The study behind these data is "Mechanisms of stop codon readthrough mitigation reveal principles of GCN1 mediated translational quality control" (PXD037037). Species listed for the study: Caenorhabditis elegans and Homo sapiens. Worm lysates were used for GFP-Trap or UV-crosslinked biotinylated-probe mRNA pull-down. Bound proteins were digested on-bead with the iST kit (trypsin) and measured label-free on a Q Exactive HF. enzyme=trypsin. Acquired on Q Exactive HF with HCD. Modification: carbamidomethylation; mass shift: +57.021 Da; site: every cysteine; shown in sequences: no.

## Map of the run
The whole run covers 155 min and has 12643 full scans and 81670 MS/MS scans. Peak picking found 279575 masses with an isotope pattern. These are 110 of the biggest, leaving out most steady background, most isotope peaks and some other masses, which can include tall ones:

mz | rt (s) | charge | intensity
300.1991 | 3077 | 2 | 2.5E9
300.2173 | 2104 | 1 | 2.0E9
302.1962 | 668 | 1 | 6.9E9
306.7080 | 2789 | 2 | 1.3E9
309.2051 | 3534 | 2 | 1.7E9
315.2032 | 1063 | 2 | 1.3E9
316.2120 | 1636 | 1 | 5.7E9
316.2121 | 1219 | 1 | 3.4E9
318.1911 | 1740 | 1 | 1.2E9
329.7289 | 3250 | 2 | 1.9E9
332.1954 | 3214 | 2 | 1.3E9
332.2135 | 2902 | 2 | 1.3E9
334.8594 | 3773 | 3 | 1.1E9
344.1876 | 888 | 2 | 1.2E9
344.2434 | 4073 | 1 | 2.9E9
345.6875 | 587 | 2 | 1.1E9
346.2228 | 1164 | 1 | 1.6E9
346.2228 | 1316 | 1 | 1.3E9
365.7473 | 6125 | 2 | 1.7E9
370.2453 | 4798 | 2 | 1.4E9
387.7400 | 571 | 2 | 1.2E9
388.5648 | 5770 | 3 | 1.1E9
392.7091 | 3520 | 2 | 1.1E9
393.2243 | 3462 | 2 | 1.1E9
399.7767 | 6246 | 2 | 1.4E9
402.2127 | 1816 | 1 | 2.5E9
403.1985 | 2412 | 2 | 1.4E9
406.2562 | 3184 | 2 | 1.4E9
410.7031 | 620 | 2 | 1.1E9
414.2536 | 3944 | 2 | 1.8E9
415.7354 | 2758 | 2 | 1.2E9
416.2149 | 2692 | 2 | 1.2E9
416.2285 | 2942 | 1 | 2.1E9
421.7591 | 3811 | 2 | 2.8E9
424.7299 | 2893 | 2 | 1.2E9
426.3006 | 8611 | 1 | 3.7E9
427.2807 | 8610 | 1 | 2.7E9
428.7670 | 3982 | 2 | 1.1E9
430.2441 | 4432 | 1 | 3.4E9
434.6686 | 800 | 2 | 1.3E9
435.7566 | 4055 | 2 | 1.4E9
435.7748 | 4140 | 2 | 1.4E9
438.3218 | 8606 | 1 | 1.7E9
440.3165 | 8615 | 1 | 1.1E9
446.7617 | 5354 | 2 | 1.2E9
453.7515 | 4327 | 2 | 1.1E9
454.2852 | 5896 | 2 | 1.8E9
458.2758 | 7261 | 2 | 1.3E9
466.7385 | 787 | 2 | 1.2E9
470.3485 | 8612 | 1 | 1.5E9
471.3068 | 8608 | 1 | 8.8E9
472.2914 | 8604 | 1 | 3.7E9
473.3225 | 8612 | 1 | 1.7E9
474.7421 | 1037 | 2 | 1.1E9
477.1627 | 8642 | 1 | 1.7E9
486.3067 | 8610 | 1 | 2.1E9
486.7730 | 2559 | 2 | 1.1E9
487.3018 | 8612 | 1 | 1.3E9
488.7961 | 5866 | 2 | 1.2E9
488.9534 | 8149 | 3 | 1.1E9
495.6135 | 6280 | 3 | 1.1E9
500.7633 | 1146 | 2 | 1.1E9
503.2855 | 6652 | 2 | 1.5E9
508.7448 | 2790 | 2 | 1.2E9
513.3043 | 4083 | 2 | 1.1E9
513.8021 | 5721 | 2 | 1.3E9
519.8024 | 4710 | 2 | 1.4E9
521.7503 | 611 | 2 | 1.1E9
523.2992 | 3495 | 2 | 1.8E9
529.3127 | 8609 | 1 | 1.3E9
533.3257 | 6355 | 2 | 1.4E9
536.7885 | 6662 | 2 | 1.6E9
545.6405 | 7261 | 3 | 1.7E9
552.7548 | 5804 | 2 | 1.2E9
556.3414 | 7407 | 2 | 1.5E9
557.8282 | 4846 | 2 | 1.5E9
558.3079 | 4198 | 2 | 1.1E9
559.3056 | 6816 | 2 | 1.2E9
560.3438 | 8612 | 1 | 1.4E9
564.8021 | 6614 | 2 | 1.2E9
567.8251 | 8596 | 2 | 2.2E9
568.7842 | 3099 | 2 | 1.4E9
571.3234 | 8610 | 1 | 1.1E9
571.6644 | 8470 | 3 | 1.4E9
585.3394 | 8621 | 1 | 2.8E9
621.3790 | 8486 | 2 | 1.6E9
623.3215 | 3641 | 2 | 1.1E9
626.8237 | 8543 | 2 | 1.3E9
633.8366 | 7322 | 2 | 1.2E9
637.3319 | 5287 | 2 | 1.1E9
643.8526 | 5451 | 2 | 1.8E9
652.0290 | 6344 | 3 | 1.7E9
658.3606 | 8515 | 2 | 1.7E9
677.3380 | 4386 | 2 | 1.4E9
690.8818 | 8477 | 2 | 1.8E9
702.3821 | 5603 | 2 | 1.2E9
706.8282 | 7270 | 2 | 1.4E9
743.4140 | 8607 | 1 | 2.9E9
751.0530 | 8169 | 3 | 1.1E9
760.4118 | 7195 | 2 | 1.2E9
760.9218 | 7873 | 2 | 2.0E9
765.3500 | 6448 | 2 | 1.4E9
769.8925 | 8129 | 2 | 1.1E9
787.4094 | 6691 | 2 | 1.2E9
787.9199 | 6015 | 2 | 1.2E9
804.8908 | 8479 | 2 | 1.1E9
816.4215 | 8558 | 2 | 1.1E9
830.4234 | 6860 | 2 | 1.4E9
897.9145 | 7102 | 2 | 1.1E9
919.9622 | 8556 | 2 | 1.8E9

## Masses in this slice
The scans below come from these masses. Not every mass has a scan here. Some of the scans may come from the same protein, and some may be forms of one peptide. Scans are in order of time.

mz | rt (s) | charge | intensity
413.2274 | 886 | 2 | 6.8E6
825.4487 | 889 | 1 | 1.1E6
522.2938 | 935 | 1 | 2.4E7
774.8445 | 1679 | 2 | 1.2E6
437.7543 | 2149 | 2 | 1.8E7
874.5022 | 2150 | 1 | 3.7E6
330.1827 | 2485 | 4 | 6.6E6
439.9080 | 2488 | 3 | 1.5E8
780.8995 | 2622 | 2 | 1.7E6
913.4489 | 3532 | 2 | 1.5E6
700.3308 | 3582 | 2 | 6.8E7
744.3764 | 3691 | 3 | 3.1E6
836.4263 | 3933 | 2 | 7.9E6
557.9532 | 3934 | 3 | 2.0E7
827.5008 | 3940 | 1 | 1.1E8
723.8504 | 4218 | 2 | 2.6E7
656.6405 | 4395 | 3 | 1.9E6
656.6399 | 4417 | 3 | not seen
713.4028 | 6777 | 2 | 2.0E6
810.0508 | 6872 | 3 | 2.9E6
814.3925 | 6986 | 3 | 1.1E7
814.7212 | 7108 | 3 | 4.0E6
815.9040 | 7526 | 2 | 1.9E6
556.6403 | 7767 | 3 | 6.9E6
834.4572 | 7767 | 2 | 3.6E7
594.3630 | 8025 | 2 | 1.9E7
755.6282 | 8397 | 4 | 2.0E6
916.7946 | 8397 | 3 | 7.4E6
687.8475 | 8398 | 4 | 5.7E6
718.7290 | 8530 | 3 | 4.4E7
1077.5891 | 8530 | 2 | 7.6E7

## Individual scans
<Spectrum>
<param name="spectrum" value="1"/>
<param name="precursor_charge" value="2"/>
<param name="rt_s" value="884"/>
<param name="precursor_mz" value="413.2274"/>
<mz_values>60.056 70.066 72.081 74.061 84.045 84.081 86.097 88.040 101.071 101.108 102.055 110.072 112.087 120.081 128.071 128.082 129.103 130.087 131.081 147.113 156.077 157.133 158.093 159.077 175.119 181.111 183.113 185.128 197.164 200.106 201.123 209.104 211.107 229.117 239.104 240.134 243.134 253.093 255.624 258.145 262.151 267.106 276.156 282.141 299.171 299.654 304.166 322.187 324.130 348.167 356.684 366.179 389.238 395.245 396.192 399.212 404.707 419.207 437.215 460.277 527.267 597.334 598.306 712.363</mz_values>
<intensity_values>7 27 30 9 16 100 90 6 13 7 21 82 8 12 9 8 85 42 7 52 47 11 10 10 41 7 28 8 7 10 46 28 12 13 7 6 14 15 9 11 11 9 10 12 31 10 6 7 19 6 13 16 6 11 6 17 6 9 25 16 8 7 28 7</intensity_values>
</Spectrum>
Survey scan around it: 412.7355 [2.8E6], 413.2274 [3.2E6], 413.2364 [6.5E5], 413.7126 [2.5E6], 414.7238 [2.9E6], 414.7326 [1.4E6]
Identified fragments:
147.113  y1 +K
276.156  y2 +E
389.238  y3 +I
460.277  y4 +A
597.334  y5 +H
299.171  y5²⁺
712.363  y6 +D
356.684  y6²⁺
229.117  b2 +LD
366.179  b3 +H
437.215  b4 +A
129.103  y1-H2O
130.087  y1-NH3
258.145  y2-H2O
211.107  b2-H2O
348.167  b3-H2O
419.207  b4-H2O
201.123  a2
322.187  int(HAI)
324.130  int(DHA)
84.045  Imm-E-H2O
84.081  Imm-K-NH3
86.097  Imm-L/I
88.040  Imm-D
101.108  Imm-K
102.055  Imm-E
110.072  Imm-H
Peptide: LDHAIEK
How sure: strong

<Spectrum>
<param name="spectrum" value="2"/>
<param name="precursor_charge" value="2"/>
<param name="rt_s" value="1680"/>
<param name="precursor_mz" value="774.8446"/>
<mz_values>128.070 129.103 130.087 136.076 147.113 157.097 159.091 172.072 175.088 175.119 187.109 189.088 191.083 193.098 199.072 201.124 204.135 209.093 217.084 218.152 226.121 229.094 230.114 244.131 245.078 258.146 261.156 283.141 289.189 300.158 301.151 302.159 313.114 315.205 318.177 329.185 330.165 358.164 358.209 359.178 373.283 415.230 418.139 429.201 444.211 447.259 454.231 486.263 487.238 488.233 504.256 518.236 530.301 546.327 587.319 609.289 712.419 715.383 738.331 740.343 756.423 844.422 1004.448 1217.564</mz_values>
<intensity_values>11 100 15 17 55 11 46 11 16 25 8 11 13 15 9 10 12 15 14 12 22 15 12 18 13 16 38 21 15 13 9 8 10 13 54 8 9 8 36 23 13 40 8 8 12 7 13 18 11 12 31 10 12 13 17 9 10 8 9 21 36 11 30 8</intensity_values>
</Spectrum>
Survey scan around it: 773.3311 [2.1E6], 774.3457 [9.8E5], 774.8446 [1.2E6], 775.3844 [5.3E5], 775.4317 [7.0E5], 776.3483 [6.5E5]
Identified fragments:
147.113  y1 +K
204.135  y2 +G
261.156  y3 +G
358.209  y4 +P
415.230  y5 +G
486.263  y6 +A
587.319  y7 +T
715.383  y8 +Q
844.422  y9 +E
1004.448  y10 +C
1217.564  y13 +GGV
609.289  y13²⁺
217.084  b2 +DT
129.103  y1-H2O
130.087  y1-NH3
187.109  y2-NH3
244.131  y3-NH3
199.072  b2-H2O
313.114  b3-H2O
189.088  a2
226.121  int(AGP)
229.094  int(NGG)
230.114  int(TAG)
283.141  int(AGPG)
301.151  int(QTA)
418.139  int(CEQ)
Peptide: DTNGGVCEQTAGPGGK with an M+1 precursor
How sure: very strong

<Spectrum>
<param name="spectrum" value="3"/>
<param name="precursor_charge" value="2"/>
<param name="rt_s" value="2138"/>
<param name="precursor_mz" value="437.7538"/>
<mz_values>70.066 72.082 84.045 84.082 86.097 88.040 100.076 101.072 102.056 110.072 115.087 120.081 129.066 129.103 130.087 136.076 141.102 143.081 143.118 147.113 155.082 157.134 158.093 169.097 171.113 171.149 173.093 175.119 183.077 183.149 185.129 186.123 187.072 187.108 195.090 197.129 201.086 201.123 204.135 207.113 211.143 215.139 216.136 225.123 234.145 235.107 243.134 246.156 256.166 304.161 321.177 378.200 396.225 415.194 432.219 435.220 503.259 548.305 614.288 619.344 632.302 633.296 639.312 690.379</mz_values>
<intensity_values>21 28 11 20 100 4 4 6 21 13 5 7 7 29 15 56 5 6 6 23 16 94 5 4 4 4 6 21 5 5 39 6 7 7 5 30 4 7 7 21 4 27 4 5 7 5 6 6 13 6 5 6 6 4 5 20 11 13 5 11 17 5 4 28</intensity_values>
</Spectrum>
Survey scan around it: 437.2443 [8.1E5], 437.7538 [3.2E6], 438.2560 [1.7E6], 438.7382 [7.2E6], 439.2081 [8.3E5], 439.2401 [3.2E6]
Identified fragments:
147.113  y1 +K
234.145  y2 +S
321.177  y3 +S
378.200  y4 +G
435.220  y5 +G
548.305  y6 +L
619.344  y7 +A
690.379  y8 +A
185.129  b2 +AI
256.166  b3 +A
129.103  y1-H2O
130.087  y1-NH3
216.136  y2-H2O
157.134  a2
115.087  int(AA-CO)
143.081  int(AA)
143.118  int(LG-CO)
171.113  int(LG)
84.082  Imm-K-NH3
86.097  Imm-L/I
Peptide: AIAALGGSSK
How sure: very strong

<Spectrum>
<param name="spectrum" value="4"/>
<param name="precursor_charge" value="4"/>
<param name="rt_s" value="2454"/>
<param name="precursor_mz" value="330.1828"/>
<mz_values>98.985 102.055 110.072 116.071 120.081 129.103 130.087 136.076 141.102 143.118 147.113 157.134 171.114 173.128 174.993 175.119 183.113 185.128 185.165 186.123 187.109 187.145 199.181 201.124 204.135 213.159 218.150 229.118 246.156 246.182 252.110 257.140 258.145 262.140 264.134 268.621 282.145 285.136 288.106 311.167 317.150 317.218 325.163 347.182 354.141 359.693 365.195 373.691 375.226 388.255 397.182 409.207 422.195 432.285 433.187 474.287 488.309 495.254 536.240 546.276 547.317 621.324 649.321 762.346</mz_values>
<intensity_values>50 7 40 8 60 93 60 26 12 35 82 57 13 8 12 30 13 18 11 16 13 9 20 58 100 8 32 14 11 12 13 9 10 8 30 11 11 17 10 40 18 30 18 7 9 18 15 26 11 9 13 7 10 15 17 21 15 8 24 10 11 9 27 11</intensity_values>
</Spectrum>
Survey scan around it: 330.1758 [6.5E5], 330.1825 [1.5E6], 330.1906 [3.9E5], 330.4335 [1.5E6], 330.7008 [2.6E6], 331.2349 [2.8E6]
Identified fragments:
147.113  y1 +K
204.135  y2 +G
317.218  y3 +L
388.255  y4 +A
285.136  b2 +FH
422.195  b3 +H
536.240  b4 +N
268.621  b4²⁺
649.321  b5 +I
325.163  b5²⁺
373.691  b6²⁺ +P
129.103  y1-H2O
130.087  y1-NH3
186.123  y2-H2O
187.109  y2-NH3
257.140  a2
621.324  a5
264.134  int(PPS-H2O)
282.145  int(PPS)
365.195  int(HNI)
110.072  Imm-H
120.081  Imm-F
Peptide: FHHNIPPSALGK
How sure: very strong

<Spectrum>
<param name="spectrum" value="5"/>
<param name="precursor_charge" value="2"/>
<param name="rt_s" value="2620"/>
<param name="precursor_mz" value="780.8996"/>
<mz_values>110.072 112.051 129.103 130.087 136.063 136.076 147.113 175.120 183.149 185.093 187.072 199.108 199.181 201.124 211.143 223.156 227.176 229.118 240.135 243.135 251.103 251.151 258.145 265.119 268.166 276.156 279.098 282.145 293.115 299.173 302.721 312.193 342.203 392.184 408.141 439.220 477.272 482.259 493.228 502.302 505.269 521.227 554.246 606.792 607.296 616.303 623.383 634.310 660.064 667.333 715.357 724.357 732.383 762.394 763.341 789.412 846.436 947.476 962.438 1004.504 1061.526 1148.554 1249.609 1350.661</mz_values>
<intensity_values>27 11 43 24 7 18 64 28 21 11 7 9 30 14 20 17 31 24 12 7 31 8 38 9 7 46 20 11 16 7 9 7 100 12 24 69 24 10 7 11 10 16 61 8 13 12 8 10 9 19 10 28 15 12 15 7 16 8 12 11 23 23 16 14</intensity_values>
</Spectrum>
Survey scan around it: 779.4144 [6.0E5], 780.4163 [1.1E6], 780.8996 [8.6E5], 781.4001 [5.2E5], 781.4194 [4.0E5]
Identified fragments:
147.113  y1 +K
732.383  y8
789.412  y9 +G
846.436  y10 +G
947.476  y11 +T
1004.504  y12 +G
1061.526  y13 +G
1148.554  y14 +S
1249.609  y15 +T
1350.661  y16 +T
724.357  y17²⁺ +P
211.143  b2 +LP
312.193  b3 +T
715.357  b8
129.103  y1-H2O
130.087  y1-NH3
616.303  y15-H2O²⁺
482.259  b5-H2O
183.149  a2
Peptide: LPTTSGGTGGPSTSGGVK
How sure: very strong

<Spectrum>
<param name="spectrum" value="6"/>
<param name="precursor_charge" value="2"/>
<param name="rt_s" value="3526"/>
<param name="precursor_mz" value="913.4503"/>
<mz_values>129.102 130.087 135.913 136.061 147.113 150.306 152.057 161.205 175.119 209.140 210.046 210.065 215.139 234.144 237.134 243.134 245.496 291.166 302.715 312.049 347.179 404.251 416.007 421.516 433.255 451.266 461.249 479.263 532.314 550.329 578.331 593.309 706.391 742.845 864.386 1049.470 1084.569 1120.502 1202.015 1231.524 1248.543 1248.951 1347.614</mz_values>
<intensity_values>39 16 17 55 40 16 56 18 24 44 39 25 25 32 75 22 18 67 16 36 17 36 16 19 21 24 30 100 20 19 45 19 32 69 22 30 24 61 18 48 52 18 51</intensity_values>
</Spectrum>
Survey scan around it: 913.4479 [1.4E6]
Identified fragments:
147.113  y1 +K
234.144  y2 +S
291.166  y3 +G
404.251  y4 +I
532.314  y5 +Q
864.386  y8 +CGN[+0.9840]
1049.470  y10 +GQ
1120.502  y11 +A
1248.543  y12 +Q
1347.614  y13 +V
742.845  y14²⁺ +H
243.134  b2 +EI
479.263  b4 +VH
578.331  b5 +V
706.391  b6 +Q
129.102  y1-H2O
130.087  y1-NH3
1231.524  y12-NH3
461.249  b4-H2O
215.139  a2
451.266  a4
209.140  int(VH-CO)
237.134  int(VH)
Peptide: EIVHVQAGQCGN[+0.9840]QIGSK
How sure: strong
Other candidates: EIVHVQAGQCGNQ[+0.9840]IGSK - very weak
Localization is not certain.

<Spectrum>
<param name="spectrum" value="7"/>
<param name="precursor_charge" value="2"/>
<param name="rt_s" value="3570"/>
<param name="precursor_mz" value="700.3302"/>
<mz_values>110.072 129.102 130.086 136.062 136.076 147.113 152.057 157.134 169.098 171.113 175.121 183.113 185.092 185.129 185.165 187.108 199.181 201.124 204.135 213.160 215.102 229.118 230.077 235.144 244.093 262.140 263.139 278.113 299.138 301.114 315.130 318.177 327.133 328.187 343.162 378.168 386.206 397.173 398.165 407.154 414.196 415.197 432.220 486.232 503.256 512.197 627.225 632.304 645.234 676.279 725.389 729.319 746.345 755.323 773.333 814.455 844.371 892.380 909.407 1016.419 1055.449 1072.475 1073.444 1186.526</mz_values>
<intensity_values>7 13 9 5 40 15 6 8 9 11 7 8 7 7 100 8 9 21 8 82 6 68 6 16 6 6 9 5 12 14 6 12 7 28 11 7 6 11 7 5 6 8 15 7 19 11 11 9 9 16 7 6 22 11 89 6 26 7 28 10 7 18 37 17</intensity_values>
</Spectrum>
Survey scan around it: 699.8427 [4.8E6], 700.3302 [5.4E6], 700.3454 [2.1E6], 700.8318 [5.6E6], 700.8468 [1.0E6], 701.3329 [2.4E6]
Identified fragments:
147.113  y1 +K
204.135  y2 +G
318.177  y3 +N
432.220  y4 +N
503.256  y5 +A
632.304  y6 +E
746.345  y7 +N
909.407  y8 +Y
1072.475  y9 +Y
229.118  b2 +ID
328.187  b3 +V
129.102  y1-H2O
130.086  y1-NH3
187.108  y2-NH3
415.197  y4-NH3
486.232  y5-NH3
729.319  y7-NH3
892.380  y8-NH3
1055.449  y9-NH3
201.124  a2
315.130  int(NEA)
378.168  int(DVY)
407.154  int(YNE)
136.076  Imm-Y
Peptide: IDVYYNEANNGK
How sure: very strong
Probable co-eluting peptide: VIIGGDAPPSDDDK, 2+, precursor 699.84. Ions: b2 213.160, y2 262.140, y6 676.279, y7 773.333, y8 844.371, y10 1016.419, y11 1073.444, y12 1186.526

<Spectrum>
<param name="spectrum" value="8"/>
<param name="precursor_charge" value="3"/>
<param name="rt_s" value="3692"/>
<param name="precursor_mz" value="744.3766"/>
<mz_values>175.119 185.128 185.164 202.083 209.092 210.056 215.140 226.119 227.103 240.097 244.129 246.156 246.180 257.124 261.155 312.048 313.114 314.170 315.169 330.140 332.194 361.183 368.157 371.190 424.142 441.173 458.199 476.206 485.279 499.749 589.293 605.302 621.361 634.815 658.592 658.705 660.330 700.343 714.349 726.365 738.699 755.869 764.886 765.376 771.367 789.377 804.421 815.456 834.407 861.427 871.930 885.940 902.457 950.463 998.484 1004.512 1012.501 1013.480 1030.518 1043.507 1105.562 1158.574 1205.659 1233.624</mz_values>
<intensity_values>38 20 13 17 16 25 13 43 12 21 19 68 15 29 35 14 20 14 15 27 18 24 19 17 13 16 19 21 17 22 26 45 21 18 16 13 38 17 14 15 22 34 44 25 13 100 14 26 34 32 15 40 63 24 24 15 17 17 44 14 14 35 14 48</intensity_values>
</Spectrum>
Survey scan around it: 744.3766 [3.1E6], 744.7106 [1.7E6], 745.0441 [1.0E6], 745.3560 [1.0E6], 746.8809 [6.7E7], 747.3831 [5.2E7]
Identified fragments:
261.155  y2 +NK
332.194  y3 +A
804.421  y7
861.427  y8 +G
998.484  y9 +H
499.749  y9²⁺
605.302  b5
834.407  b7 +QT
1004.512  b9 +LG
1105.562  b10 +T
1233.624  b11 +Q
714.349  b13²⁺ +HG
764.886  b14²⁺ +T
885.940  b16²⁺ +IE
950.463  b17²⁺ +E
244.129  y2-NH3
315.169  y3-NH3
755.869  b14-H2O²⁺
738.699  p-NH3³⁺
Peptide: GRLYDQTLGTQHGTIEEANK
How sure: very strong
Probable co-eluting peptide: SNQQQIEALDDAR, 2+, precursor 744.36. Ions: y1 175.119, b2 202.083, y2 246.156, b3 330.140, y3 361.183, b4 458.199, y4 476.206, y5 589.293, y6 660.330, y7 789.377, y8 902.457, b9 1012.501, y9 1030.518, y10 1158.574

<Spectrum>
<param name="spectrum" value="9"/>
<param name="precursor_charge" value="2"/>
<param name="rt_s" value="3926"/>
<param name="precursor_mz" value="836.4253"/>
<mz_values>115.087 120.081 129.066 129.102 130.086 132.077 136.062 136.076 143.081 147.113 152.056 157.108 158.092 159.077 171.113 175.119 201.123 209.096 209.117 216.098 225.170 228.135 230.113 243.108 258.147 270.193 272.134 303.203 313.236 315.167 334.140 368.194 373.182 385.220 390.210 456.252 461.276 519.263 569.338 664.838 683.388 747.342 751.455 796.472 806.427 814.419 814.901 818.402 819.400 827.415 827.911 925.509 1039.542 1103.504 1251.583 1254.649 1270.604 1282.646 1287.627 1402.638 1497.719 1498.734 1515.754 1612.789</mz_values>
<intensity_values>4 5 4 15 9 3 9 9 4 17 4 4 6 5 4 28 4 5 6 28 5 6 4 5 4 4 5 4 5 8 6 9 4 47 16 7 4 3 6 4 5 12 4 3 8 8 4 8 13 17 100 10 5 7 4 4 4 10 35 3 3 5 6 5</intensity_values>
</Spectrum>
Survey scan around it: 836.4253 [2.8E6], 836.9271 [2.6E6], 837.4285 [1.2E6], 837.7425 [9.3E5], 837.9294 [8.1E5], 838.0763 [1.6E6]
Identified fragments:
175.119  y1 +R
390.210  y3 +TN
747.342  y6 +NNE
1103.504  y9 +NLE
1287.627  y11 +AI
1402.638  y12 +D
1515.754  y13 +L
270.193  b2 +RL
385.220  b3 +D
456.252  b4 +A
569.338  b5 +I
683.388  b6 +N
796.472  b7 +L
925.509  b8 +E
1039.542  b9 +N
1282.646  b11 +NE
1497.719  b13 +TN
157.108  y1-H2O
158.092  y1-NH3
272.134  y2-NH3
373.182  y3-NH3
1270.604  y11-NH3
1498.734  y13-NH3
368.194  b3-NH3
1254.649  a11
827.415  p-H2O²⁺
827.911  p-NH3²⁺
216.098  int(TN)
228.135  int(IN)
Peptide: RLDAINLENNETNR
How sure: very strong

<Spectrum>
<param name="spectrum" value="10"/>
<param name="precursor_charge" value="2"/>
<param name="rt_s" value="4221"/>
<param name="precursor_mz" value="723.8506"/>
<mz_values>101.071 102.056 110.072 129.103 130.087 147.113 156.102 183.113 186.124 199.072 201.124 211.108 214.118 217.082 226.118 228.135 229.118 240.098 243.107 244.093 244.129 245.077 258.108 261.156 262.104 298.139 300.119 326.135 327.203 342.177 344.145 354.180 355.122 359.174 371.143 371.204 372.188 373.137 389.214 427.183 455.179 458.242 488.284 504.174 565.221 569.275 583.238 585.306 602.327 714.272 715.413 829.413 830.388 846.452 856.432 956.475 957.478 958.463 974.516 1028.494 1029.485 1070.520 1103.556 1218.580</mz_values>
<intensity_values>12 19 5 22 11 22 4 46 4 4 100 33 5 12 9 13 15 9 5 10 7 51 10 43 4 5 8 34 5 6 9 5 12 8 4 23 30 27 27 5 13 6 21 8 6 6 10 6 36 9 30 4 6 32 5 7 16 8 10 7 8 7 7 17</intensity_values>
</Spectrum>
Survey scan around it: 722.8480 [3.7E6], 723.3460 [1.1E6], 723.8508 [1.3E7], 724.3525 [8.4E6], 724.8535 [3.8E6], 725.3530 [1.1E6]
Identified fragments:
147.113  y1 +K
261.156  y2 +N
389.214  y3 +Q
488.284  y4 +V
602.327  y5 +N
715.413  y6 +L
846.452  y7 +M
974.516  y8 +Q
1103.556  y9 +E
1218.580  y10 +D
229.118  b2 +EV
344.145  b3 +D
129.103  y1-H2O
130.087  y1-NH3
244.129  y2-NH3
371.204  y3-H2O
372.188  y3-NH3
585.306  y5-NH3
957.478  y8-NH3
211.108  b2-H2O
326.135  b3-H2O
455.179  b4-H2O
583.238  b5-H2O
714.272  b6-H2O
102.056  a1
201.124  a2
186.124  int(NV-CO)
214.118  int(NV)
217.082  int(DE-CO)
228.135  int(LN)
240.098  int(EQ-H2O)
243.107  int(QN)
245.077  int(DE)
258.108  int(EQ)
327.203  int(LNV)
342.177  int(NVQ)
355.122  int(DEQ-H2O)
359.174  int(MLN)
373.137  int(DEQ)
458.242  int(MLNV)
504.174  int(DEQM)
101.071  Imm-Q
Peptide: EVDEQMLNVQNK
How sure: very strong

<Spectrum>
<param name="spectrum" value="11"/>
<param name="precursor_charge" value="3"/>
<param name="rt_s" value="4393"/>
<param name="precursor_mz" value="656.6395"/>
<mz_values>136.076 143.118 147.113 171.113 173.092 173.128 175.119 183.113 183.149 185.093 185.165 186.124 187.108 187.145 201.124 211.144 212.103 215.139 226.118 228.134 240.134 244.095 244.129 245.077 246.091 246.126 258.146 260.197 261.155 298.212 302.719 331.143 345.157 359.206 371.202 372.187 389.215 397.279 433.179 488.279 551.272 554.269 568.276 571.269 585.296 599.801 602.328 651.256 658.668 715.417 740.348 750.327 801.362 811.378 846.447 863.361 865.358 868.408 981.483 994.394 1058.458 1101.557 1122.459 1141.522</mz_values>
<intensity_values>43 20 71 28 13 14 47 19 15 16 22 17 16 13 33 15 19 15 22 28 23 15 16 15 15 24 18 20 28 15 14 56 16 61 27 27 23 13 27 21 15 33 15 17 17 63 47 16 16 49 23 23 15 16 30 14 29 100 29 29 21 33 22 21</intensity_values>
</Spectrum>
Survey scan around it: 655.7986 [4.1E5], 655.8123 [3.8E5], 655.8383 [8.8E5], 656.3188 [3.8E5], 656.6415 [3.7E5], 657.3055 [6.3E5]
Identified fragments:
147.113  y1 +K
261.155  y2 +N
389.215  y3 +Q
488.279  y4 +V
602.328  y5 +N
715.417  y6 +L
846.447  y7 +M
651.256  b5
750.327  b6 +V
865.358  b7 +D
433.179  b7²⁺
994.394  b8 +E
1122.459  b9 +Q
244.129  y2-NH3
371.202  y3-H2O
372.187  y3-NH3
585.296  y5-NH3
801.362  b7-CH4SO
1058.458  b9-CH4SO
Peptide: MSM[+15.9949]REVDEQMLNVQNK
How sure: weak
Other candidates: M[+15.9949]SMREVDEQMLNVQNK - weak
Localization is not certain.

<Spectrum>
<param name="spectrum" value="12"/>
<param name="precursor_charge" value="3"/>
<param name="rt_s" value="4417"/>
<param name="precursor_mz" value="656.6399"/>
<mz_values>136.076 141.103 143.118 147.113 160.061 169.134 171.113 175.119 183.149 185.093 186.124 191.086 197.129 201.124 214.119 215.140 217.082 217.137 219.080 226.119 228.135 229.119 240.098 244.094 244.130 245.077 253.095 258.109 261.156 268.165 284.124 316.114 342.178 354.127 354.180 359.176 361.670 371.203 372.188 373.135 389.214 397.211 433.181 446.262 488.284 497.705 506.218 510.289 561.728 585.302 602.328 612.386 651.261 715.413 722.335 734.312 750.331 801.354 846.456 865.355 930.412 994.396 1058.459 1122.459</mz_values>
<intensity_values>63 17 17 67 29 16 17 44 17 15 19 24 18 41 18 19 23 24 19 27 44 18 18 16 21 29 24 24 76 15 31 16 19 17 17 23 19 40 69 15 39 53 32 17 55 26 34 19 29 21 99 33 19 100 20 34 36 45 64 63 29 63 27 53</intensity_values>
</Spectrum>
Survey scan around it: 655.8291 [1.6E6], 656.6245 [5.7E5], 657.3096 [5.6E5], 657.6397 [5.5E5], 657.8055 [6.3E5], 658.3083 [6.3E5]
Relative to scan 10, the neutral mass is about 521.21 Da heavier. The peaks in common include scan 10's y1, y2, y3, y4, y5, y6 and y7. Moved by the same mass: that scan's b2 to 750.331 (b6 here), b3 to 865.355 (b7 here).
Identified fragments:
147.113  y1 +K
261.156  y2 +N
389.214  y3 +Q
488.284  y4 +V
602.328  y5 +N
715.413  y6 +L
846.456  y7 +M
219.080  b2 +MS
651.261  b5 +M[+15.9949]RE
750.331  b6 +V
865.355  b7 +D
433.181  b7²⁺
994.396  b8 +E
497.705  b8²⁺
1122.459  b9 +Q
561.728  b9²⁺
244.130  y2-NH3
371.203  y3-H2O
372.188  y3-NH3
585.302  y5-NH3
801.354  b7-CH4SO
1058.459  b9-CH4SO
191.086  a2
722.335  a6
186.124  int(NV-CO)
201.124  int(EV-CO)
214.119  int(NV)
217.082  int(DE-CO)
228.135  int(LN)
229.119  int(EV)
240.098  int(EQ-H2O)
245.077  int(DE)
258.109  int(EQ)
342.178  int(NVQ)
359.176  int(MLN)
373.135  int(DEQ)
Peptide: MSM[+15.9949]REVDEQMLNVQNK
How sure: moderate
Other candidates: M[+15.9949]SMREVDEQMLNVQNK - very weak
Localization is not certain.

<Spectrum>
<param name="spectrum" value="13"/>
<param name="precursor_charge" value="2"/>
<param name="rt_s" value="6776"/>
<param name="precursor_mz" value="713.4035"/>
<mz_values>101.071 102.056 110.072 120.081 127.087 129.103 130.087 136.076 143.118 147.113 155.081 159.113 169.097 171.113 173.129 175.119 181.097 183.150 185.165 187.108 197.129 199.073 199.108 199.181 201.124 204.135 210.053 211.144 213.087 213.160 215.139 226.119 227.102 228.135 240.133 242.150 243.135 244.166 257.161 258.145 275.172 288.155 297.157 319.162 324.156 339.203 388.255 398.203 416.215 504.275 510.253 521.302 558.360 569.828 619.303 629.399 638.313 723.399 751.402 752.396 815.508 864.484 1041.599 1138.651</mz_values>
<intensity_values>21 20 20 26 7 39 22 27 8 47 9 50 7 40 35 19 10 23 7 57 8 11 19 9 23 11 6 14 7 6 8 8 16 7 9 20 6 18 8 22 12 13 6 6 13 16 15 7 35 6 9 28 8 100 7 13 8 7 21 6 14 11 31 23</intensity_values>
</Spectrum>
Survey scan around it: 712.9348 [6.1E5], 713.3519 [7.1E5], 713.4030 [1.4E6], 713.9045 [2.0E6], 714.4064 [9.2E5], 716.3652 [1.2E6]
Identified fragments:
147.113  y1 +K
275.172  y2 +Q
388.255  y3 +L
558.360  y5 +GI
629.399  y6 +A
1041.599  y10
521.302  y10²⁺
1138.651  y11 +P
569.828  y11²⁺
187.108  b2 +SV
288.155  b3 +T
129.103  y1-H2O
130.087  y1-NH3
257.161  y2-H2O
258.145  y2-NH3
169.097  b2-H2O
159.113  a2
143.118  int(VA-CO)
171.113  int(VA)
173.129  int(VT-CO)
181.097  int(TP-H2O)
199.108  int(TP)
201.124  int(VT)
227.102  int(PE)
228.135  int(VAG)
242.150  int(LQ)
324.156  int(PPE)
510.253  int(PPESV)
101.071  Imm-Q
102.056  Imm-E
Peptide: SVTPPESVAGILQK
How sure: very strong

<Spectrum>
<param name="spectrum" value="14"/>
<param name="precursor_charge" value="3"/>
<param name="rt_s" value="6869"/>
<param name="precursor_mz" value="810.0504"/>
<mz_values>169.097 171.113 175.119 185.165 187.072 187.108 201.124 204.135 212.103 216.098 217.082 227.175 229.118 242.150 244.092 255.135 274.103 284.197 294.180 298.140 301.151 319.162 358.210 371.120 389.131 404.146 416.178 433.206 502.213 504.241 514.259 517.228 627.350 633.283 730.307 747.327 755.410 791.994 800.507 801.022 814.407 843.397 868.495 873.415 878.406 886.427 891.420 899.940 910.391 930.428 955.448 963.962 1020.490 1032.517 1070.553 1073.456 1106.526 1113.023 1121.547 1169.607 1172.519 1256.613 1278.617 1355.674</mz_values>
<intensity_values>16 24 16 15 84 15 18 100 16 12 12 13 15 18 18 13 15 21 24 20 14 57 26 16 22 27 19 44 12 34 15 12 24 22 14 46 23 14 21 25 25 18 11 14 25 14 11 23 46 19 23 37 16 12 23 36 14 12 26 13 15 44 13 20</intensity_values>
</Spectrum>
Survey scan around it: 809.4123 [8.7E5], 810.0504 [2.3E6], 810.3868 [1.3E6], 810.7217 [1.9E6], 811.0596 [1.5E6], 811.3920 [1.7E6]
Identified fragments:
204.135  y2 +GK
319.162  y3 +N[+0.9840]
433.206  y4 +N
504.241  y5 +A
633.283  y6 +E
747.327  y7 +N
910.391  y8 +Y
1073.456  y9 +Y
1172.519  y10 +V
843.397  y14²⁺
899.940  y15²⁺ +L
963.962  y16²⁺ +Q
1121.547  y19²⁺ +SDL
187.072  b2 +GE
274.103  b3 +S
389.131  b4 +D
502.213  b5 +L
1256.613  b11
1355.674  b12 +V
187.108  y2-NH3
301.151  y3-H2O
416.178  y4-NH3
730.307  y7-NH3
891.420  y15-NH3²⁺
955.448  y16-NH3²⁺
371.120  b4-H2O
201.124  int(DL-CO)
216.098  int(NE-CO)
217.082  int(ES)
229.118  int(DL)
242.150  int(LQ)
244.092  int(NE)
514.259  int(ERID)
Peptide: GESDLQLERIDVYYNEANN[+0.9840]GK
How sure: very strong

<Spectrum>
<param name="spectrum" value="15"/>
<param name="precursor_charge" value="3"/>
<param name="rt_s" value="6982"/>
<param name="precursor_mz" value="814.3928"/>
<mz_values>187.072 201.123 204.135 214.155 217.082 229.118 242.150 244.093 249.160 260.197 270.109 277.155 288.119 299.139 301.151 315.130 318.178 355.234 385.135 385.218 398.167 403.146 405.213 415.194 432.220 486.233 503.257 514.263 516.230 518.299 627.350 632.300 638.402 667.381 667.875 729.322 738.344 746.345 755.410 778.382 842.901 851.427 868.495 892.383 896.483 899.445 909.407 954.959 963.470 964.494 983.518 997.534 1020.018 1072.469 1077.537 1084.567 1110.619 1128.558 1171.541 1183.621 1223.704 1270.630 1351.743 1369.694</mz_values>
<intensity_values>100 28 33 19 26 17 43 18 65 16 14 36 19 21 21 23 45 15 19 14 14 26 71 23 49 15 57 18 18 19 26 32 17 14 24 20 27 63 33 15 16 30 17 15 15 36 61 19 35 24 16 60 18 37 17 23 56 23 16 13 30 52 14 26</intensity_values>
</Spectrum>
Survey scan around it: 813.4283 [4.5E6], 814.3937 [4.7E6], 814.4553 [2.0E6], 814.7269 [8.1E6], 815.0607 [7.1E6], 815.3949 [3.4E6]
Compared with scan 7, this peptide measures about 1041.51 Da heavier. Recurring here: scan 7's y2, y3, y4, y5, y6, y7, y8 and y9. Shifted by that mass: that scan's b2 to 1270.630 (b11 here), b3 to 1369.694 (b12 here).
Identified fragments:
204.135  y2 +GK
318.178  y3 +N
432.220  y4 +N
503.257  y5 +A
632.300  y6 +E
746.345  y7 +N
909.407  y8 +Y
1072.469  y9 +Y
1171.541  y10 +V
778.382  y13²⁺ +RID
842.901  y14²⁺ +E
899.445  y15²⁺ +L
963.470  y16²⁺ +Q
1020.018  y17²⁺ +L
1077.537  y18²⁺ +D
187.072  b2 +GE
288.119  b3 +T
403.146  b4 +D
516.230  b5 +L
1270.630  b11
1369.694  b12 +V
301.151  y3-NH3
415.194  y4-NH3
486.233  y5-NH3
729.322  y7-NH3
892.383  y8-NH3
954.959  y16-NH3²⁺
270.109  b3-H2O
385.135  b4-H2O
201.123  int(DL-CO)
214.155  int(LQ-CO)
217.082  int(TD)
229.118  int(DL)
242.150  int(LQ)
244.093  int(NE)
315.130  int(NEA)
355.234  int(LQL)
385.218  int(RID)
514.263  int(ERID)
Peptide: GETDLQLERIDVYYNEANNGK
How sure: very strong

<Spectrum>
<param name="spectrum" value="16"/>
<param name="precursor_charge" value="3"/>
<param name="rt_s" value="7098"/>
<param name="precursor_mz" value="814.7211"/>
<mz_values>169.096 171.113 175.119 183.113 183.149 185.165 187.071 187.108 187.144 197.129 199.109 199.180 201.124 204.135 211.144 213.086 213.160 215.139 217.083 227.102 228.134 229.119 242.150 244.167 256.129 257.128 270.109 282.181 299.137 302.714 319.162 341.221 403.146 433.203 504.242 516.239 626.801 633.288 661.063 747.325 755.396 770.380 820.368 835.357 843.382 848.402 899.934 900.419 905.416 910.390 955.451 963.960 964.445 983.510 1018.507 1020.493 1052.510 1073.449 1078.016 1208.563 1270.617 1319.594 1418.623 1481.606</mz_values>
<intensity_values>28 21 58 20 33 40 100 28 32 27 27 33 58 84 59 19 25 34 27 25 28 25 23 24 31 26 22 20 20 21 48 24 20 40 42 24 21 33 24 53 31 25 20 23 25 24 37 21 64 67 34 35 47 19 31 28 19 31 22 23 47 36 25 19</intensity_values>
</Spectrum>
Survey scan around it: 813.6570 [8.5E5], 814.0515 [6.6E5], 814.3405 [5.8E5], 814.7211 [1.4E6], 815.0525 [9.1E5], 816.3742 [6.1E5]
Against scan 15, this peptide measures about 0.98 Da heavier. The peaks in common include that scan's b2, b4, b5, b11 and y2. Moved by the same mass: that scan's y3 to 319.162, y4 to 433.203, y5 to 504.242, y6 to 633.288, y7 to 747.325.
Identified fragments:
204.135  y2 +GK
319.162  y3 +N[+0.9840]
433.203  y4 +N
504.242  y5 +A
633.288  y6 +E
747.325  y7 +N
910.390  y8 +Y
1073.449  y9 +Y
843.382  y14²⁺
899.934  y15²⁺ +L
963.960  y16²⁺ +Q
1020.493  y17²⁺ +L
1078.016  y18²⁺ +D
187.071  b2 +GE
403.146  b4 +TD
516.239  b5 +L
1270.617  b11
848.402  b14²⁺ +VYY
187.108  y2-NH3
955.451  y16-NH3²⁺
270.109  b3-H2O
626.801  b11-H2O²⁺
201.124  int(DL-CO)
217.083  int(TD)
229.119  int(DL)
242.150  int(LQ)
Peptide: GETDLQLERIDVYYNEANN[+0.9840]GK
How sure: very strong

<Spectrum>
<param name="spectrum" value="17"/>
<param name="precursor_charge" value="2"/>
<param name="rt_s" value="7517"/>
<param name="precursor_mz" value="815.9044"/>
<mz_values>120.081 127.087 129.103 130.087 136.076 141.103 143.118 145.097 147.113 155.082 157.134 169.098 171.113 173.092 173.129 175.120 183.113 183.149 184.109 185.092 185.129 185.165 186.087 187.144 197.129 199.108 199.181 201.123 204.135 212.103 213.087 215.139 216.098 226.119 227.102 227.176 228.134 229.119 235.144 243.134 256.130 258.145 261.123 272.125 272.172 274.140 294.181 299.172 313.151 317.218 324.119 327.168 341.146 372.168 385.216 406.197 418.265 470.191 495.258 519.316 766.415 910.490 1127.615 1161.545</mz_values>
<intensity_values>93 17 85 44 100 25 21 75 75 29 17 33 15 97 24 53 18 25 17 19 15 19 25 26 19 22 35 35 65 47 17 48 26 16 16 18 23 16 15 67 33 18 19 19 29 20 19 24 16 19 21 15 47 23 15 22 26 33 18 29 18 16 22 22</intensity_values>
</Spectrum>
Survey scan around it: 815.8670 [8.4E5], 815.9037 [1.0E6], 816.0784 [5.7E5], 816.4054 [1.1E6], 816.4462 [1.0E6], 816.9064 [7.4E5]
Identified fragments:
147.113  y1 +K
204.135  y2 +G
317.218  y3 +I
418.265  y4 +T
519.316  y5 +T
910.490  y8 +DYL
173.092  b2 +TA
274.140  b3 +T
129.103  y1-H2O
130.087  y1-NH3
155.082  b2-H2O
256.130  b3-H2O
327.168  b4-H2O
145.097  a2
120.081  Imm-F
136.076  Imm-Y
Peptide: TATANDFDYLTTIGK
How sure: very strong

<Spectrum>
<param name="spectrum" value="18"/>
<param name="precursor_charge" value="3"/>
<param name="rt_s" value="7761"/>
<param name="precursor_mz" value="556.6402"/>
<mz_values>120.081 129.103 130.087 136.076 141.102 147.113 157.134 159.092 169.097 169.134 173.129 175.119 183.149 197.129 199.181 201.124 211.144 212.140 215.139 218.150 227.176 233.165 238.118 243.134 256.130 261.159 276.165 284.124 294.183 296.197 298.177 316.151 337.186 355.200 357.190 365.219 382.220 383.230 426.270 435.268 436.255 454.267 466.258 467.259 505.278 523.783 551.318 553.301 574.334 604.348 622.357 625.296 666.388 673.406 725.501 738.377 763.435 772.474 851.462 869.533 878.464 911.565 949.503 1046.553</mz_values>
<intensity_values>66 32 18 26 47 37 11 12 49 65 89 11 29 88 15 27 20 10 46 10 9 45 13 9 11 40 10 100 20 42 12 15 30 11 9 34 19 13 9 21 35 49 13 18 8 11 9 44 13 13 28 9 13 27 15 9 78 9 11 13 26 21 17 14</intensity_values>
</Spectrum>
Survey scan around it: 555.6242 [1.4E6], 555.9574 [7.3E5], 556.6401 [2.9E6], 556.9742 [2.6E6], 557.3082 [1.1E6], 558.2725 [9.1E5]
Identified fragments:
147.113  y1 +K
294.183  y2 +F
365.219  y3 +A
553.301  y5 +ST
666.388  y6 +L
763.435  y7 +P
382.220  y7²⁺
878.464  y8 +D
949.503  y9 +A
1046.553  y10 +P
523.783  y10²⁺
197.129  b2 +PV
296.197  b3 +V
383.230  b4 +S
454.267  b5 +A
551.318  b6 +P
622.357  b7 +A
129.103  y1-H2O
130.087  y1-NH3
436.255  b5-H2O
604.348  b7-H2O
169.134  a2
426.270  a5
141.102  int(AP-CO)
169.097  int(AP)
173.129  int(LS-CO)
183.149  int(PL-CO)
201.124  int(LS)
211.144  int(PL)
238.118  int(SAP-H2O)
256.130  int(SAP)
284.124  int(PAD)
298.177  int(PLS)
337.186  int(APAP)
355.200  int(VSAP)
120.081  Imm-F
Peptide: PVVSAPAPADPLSTAFK
How sure: very strong

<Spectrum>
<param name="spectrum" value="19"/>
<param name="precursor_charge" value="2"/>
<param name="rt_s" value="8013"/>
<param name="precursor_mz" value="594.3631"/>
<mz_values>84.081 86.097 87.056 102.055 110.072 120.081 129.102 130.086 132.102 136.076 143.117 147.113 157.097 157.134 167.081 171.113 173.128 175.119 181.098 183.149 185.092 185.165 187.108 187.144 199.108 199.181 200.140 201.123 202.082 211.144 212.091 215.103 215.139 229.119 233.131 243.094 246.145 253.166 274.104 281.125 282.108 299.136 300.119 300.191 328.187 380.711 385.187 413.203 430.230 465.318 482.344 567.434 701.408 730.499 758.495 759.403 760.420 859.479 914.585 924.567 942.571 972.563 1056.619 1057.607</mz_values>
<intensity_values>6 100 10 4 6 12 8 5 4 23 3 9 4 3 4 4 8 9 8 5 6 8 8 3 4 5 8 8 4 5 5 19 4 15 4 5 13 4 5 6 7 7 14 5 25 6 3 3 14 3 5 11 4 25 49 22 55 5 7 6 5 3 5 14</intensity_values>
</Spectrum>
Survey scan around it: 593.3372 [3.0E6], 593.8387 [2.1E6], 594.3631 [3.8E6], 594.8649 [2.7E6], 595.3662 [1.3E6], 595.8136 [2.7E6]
Identified fragments:
132.102  y1 +I
246.145  y2 +N
430.230  y4 +PS
482.344  b4
758.495  b6 +LY
942.571  b8 +PS
1056.619  b9 +N
229.119  y2-NH3
413.203  y4-NH3
1057.607  y9-NH3
253.166  b2-NH3
465.318  b4-NH3
924.567  b8-H2O
730.499  a6
914.585  a8
281.125  int(PSN-H2O)
299.136  int(PSN)
86.097  Imm-L/I
87.056  Imm-N
136.076  Imm-Y
Peptide: IRVLLYPSNI
How sure: strong

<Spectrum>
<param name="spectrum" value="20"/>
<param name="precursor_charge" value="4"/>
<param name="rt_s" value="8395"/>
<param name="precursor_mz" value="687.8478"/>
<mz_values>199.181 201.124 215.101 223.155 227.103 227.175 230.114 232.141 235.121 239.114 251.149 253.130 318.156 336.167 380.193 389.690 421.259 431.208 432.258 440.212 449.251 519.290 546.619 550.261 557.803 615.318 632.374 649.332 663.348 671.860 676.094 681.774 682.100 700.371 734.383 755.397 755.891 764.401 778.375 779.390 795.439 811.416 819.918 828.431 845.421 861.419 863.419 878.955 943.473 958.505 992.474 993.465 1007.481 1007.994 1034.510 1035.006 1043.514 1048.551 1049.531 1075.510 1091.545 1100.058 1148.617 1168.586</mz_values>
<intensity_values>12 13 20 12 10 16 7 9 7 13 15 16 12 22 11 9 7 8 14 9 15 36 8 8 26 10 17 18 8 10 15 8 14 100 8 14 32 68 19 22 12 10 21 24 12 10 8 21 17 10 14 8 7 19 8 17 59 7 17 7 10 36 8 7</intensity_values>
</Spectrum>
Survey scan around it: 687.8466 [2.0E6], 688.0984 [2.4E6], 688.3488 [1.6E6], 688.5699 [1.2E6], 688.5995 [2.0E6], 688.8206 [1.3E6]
Identified fragments:
232.141  y2 +GR
432.258  y4 +SI
519.290  y5 +S
632.374  y6 +L
795.439  y7 +Y
958.505  y8 +Y
557.803  y9²⁺ +R
615.318  y10²⁺ +D
671.860  y11²⁺ +L
700.371  y12²⁺ +G
764.401  y13²⁺ +Q
828.431  y14²⁺ +Q
878.955  y15²⁺ +T
943.473  y16²⁺ +E
1007.994  y17²⁺ +E
1043.514  y18²⁺ +A
1100.058  y19²⁺ +L
1168.586  y20²⁺ +H
779.390  y20³⁺
845.421  y22³⁺ +PT
215.101  b2 +DV
550.261  b5 +PTH
663.348  b6 +L
734.383  b7 +A
863.419  b8 +E
992.474  b9 +E
755.397  y13-H2O²⁺
755.891  y13-NH3²⁺
819.918  y14-NH3²⁺
1034.510  y18-H2O²⁺
1035.006  y18-NH3²⁺
1091.545  y19-NH3²⁺
1075.510  b10-H2O
201.124  int(LS)
223.155  int(HL-CO)
230.114  int(TQ)
239.114  int(TH)
251.149  int(HL)
318.156  int(PTH-H2O)
336.167  int(PTH)
449.251  int(PTHL)
649.332  int(PTHLAE)
Peptide: DVPTHLAEETQQGLDRYYLSSIGR
How sure: very strong

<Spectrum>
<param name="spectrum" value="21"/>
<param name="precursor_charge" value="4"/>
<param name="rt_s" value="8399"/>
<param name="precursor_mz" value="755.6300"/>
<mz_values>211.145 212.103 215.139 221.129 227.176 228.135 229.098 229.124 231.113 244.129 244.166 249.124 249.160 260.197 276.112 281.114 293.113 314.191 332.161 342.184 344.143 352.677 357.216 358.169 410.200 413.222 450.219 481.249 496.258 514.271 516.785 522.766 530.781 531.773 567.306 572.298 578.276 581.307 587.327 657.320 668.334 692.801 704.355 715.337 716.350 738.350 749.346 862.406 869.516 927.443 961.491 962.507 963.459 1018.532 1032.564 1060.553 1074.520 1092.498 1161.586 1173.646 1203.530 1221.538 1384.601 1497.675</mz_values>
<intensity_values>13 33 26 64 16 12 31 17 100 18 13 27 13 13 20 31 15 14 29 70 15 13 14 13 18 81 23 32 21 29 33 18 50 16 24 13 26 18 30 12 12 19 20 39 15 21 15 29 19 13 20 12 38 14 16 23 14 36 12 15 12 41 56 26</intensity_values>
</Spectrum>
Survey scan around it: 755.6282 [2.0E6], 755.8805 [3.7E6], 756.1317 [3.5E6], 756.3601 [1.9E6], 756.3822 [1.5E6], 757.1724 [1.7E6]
Identified fragments:
450.219  y4
578.276  y5 +Q
715.337  y6 +H
358.169  y6²⁺
862.406  y7 +F
963.459  y8 +T
1092.498  y9 +E
1221.538  y10 +E
1384.601  y11 +Y
692.801  y11²⁺
1497.675  y12 +L
749.346  y12²⁺
927.443  y16²⁺
668.334  y23⁴⁺
249.124  b2 +FT
244.129  y2-H2O
1203.530  y10-H2O
231.113  b2-H2O
332.161  b3-H2O
657.320  b6-NH3
221.129  a2
357.216  int(ISGV)
Peptide: FTTPNLNQHISGVILYEETFHQSTDK
How sure: strong

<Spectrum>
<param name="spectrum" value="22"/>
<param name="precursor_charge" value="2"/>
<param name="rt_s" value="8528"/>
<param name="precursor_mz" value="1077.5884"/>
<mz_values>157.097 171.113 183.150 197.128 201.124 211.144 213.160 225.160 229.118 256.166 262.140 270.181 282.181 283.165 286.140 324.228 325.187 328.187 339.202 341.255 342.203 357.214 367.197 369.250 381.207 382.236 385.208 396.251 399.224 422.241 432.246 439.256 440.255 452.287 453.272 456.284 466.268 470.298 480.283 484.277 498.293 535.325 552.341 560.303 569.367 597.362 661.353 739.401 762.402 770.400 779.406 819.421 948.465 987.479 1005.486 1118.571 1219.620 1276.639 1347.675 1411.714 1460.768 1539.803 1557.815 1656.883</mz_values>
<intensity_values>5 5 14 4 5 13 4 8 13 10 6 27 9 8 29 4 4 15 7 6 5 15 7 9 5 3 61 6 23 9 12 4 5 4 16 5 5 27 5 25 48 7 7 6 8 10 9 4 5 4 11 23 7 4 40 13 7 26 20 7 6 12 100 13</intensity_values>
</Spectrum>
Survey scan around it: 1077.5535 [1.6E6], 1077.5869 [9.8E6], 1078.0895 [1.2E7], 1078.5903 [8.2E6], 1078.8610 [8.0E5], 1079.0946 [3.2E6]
Identified fragments:
262.140  y2 +DK
432.246  y4 +GL
560.303  y5 +Q
661.353  y6 +T
762.402  y7 +T
819.421  y8 +G
948.465  y9 +E
1005.486  y10 +G
1118.571  y11 +I
1219.620  y12 +T
1276.639  y13 +G
1347.675  y14 +A
1460.768  y15 +L
1557.815  y16 +P
779.406  y16²⁺
1656.883  y17 +V
229.118  b2 +LD
342.203  b3 +L
399.224  b4 +G
498.293  b5 +V
597.362  b6 +V
357.214  y3-H2O
987.479  y10-H2O
1539.803  y16-H2O
770.400  y16-H2O²⁺
480.283  b5-H2O
201.124  a2
470.298  a5
569.367  a6
157.097  int(GV)
171.113  int(LG)
183.150  int(PL-CO)
197.128  int(VP)
211.144  int(PL)
256.166  int(GVV)
270.181  int(LGV)
282.181  int(PLA)
286.140  int(DLG)
339.202  int(PLAG)
369.250  int(LGVV)
385.208  int(DLGV)
Peptide: LDLGVVPLAGTIGEGTTQGLDK
How sure: very strong

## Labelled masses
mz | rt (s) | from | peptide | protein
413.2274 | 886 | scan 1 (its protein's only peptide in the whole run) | LDHAIEK | nud-2 (rests on one peptide)
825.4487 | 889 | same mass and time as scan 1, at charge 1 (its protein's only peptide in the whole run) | LDHAIEK | nud-2 (rests on one peptide)
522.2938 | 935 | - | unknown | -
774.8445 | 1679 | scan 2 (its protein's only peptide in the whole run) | DTNGGVCEQTAGPGGK with an M+1 precursor | acdh-13 (rests on one peptide)
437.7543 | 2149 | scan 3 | AIAALGGSSK | CUE domain-containing protein (Q9N4I3)
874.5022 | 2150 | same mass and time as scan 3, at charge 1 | AIAALGGSSK | CUE domain-containing protein (Q9N4I3)
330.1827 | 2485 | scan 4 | FHHNIPPSALGK | rpl-35A
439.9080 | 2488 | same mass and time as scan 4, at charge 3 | FHHNIPPSALGK | rpl-35A
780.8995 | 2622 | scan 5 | LPTTSGGTGGPSTSGGVK | ints-1
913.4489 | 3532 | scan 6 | EIVHVQAGQCGN[+0.9840]QIGSK (site uncertain) | tbb-2
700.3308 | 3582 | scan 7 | IDVYYNEANNGK | tbb-2
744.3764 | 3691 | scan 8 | GRLYDQTLGTQHGTIEEANK | mrps-26
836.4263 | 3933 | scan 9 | RLDAINLENNETNR | aldo-2
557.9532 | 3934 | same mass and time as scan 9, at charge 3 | RLDAINLENNETNR | aldo-2
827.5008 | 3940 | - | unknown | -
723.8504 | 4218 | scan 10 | EVDEQMLNVQNK | tbb-2 (or a close relative)
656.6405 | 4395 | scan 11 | MSM[+15.9949]REVDEQMLNVQNK (site uncertain) | tbb-2
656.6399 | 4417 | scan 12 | MSM[+15.9949]REVDEQMLNVQNK (site uncertain) | tbb-2
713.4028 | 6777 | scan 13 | SVTPPESVAGILQK | ints-1
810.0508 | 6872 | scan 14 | GESDLQLERIDVYYNEANN[+0.9840]GK | a variant or close relative of tbb-2
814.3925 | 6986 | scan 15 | GETDLQLERIDVYYNEANNGK | tbb-2
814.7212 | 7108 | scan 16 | GETDLQLERIDVYYNEANN[+0.9840]GK | tbb-2
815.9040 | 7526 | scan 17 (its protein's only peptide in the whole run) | TATANDFDYLTTIGK | sgk-1 (rests on one peptide)
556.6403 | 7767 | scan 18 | PVVSAPAPADPLSTAFK | CUE domain-containing protein (Q9N4I3)
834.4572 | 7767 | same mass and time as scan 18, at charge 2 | PVVSAPAPADPLSTAFK | CUE domain-containing protein (Q9N4I3)
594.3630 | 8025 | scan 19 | IRVLLYPSNI | rpl-35A
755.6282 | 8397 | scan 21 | FTTPNLNQHISGVILYEETFHQSTDK | aldo-2
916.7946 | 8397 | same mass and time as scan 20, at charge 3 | DVPTHLAEETQQGLDRYYLSSIGR | ahsa-1
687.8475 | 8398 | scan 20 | DVPTHLAEETQQGLDRYYLSSIGR | ahsa-1
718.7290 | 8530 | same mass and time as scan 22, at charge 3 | LDLGVVPLAGTIGEGTTQGLDK | aldo-2
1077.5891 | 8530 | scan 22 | LDLGVVPLAGTIGEGTTQGLDK | aldo-2

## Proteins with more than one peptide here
- Scans 3 and 18: 2 peptides of CUE domain-containing protein (CELE_Y71F9AL.9, Q9N4I3). These scans cover residues 121-137 and 166-175 of its 314 residues.
- Scans 4 and 19: 2 peptides of Large ribosomal subunit protein eL33 (rpl-35A, P49180). These scans cover residues 102-113 and 115-124 of its 124 residues.
- Scans 5 and 13: 2 peptides of Integrator complex subunit 1 RPB2-binding domain-containing protein (ints-1, O01483). These scans cover residues 28-45 and 1356-1369 of its 1884 residues.
- Scans 6, 7, 10, 11, 12, 14, 15 and 16: 6 peptides of Tubulin beta-2 chain (tbb-2, P52275) or of its close relatives.
- Scans 9, 21 and 22: 3 peptides of Fructose-bisphosphate aldolase 2 (aldo-2, P46563). These scans cover residues 47-60, 68-93 and 112-133 of its 366 residues.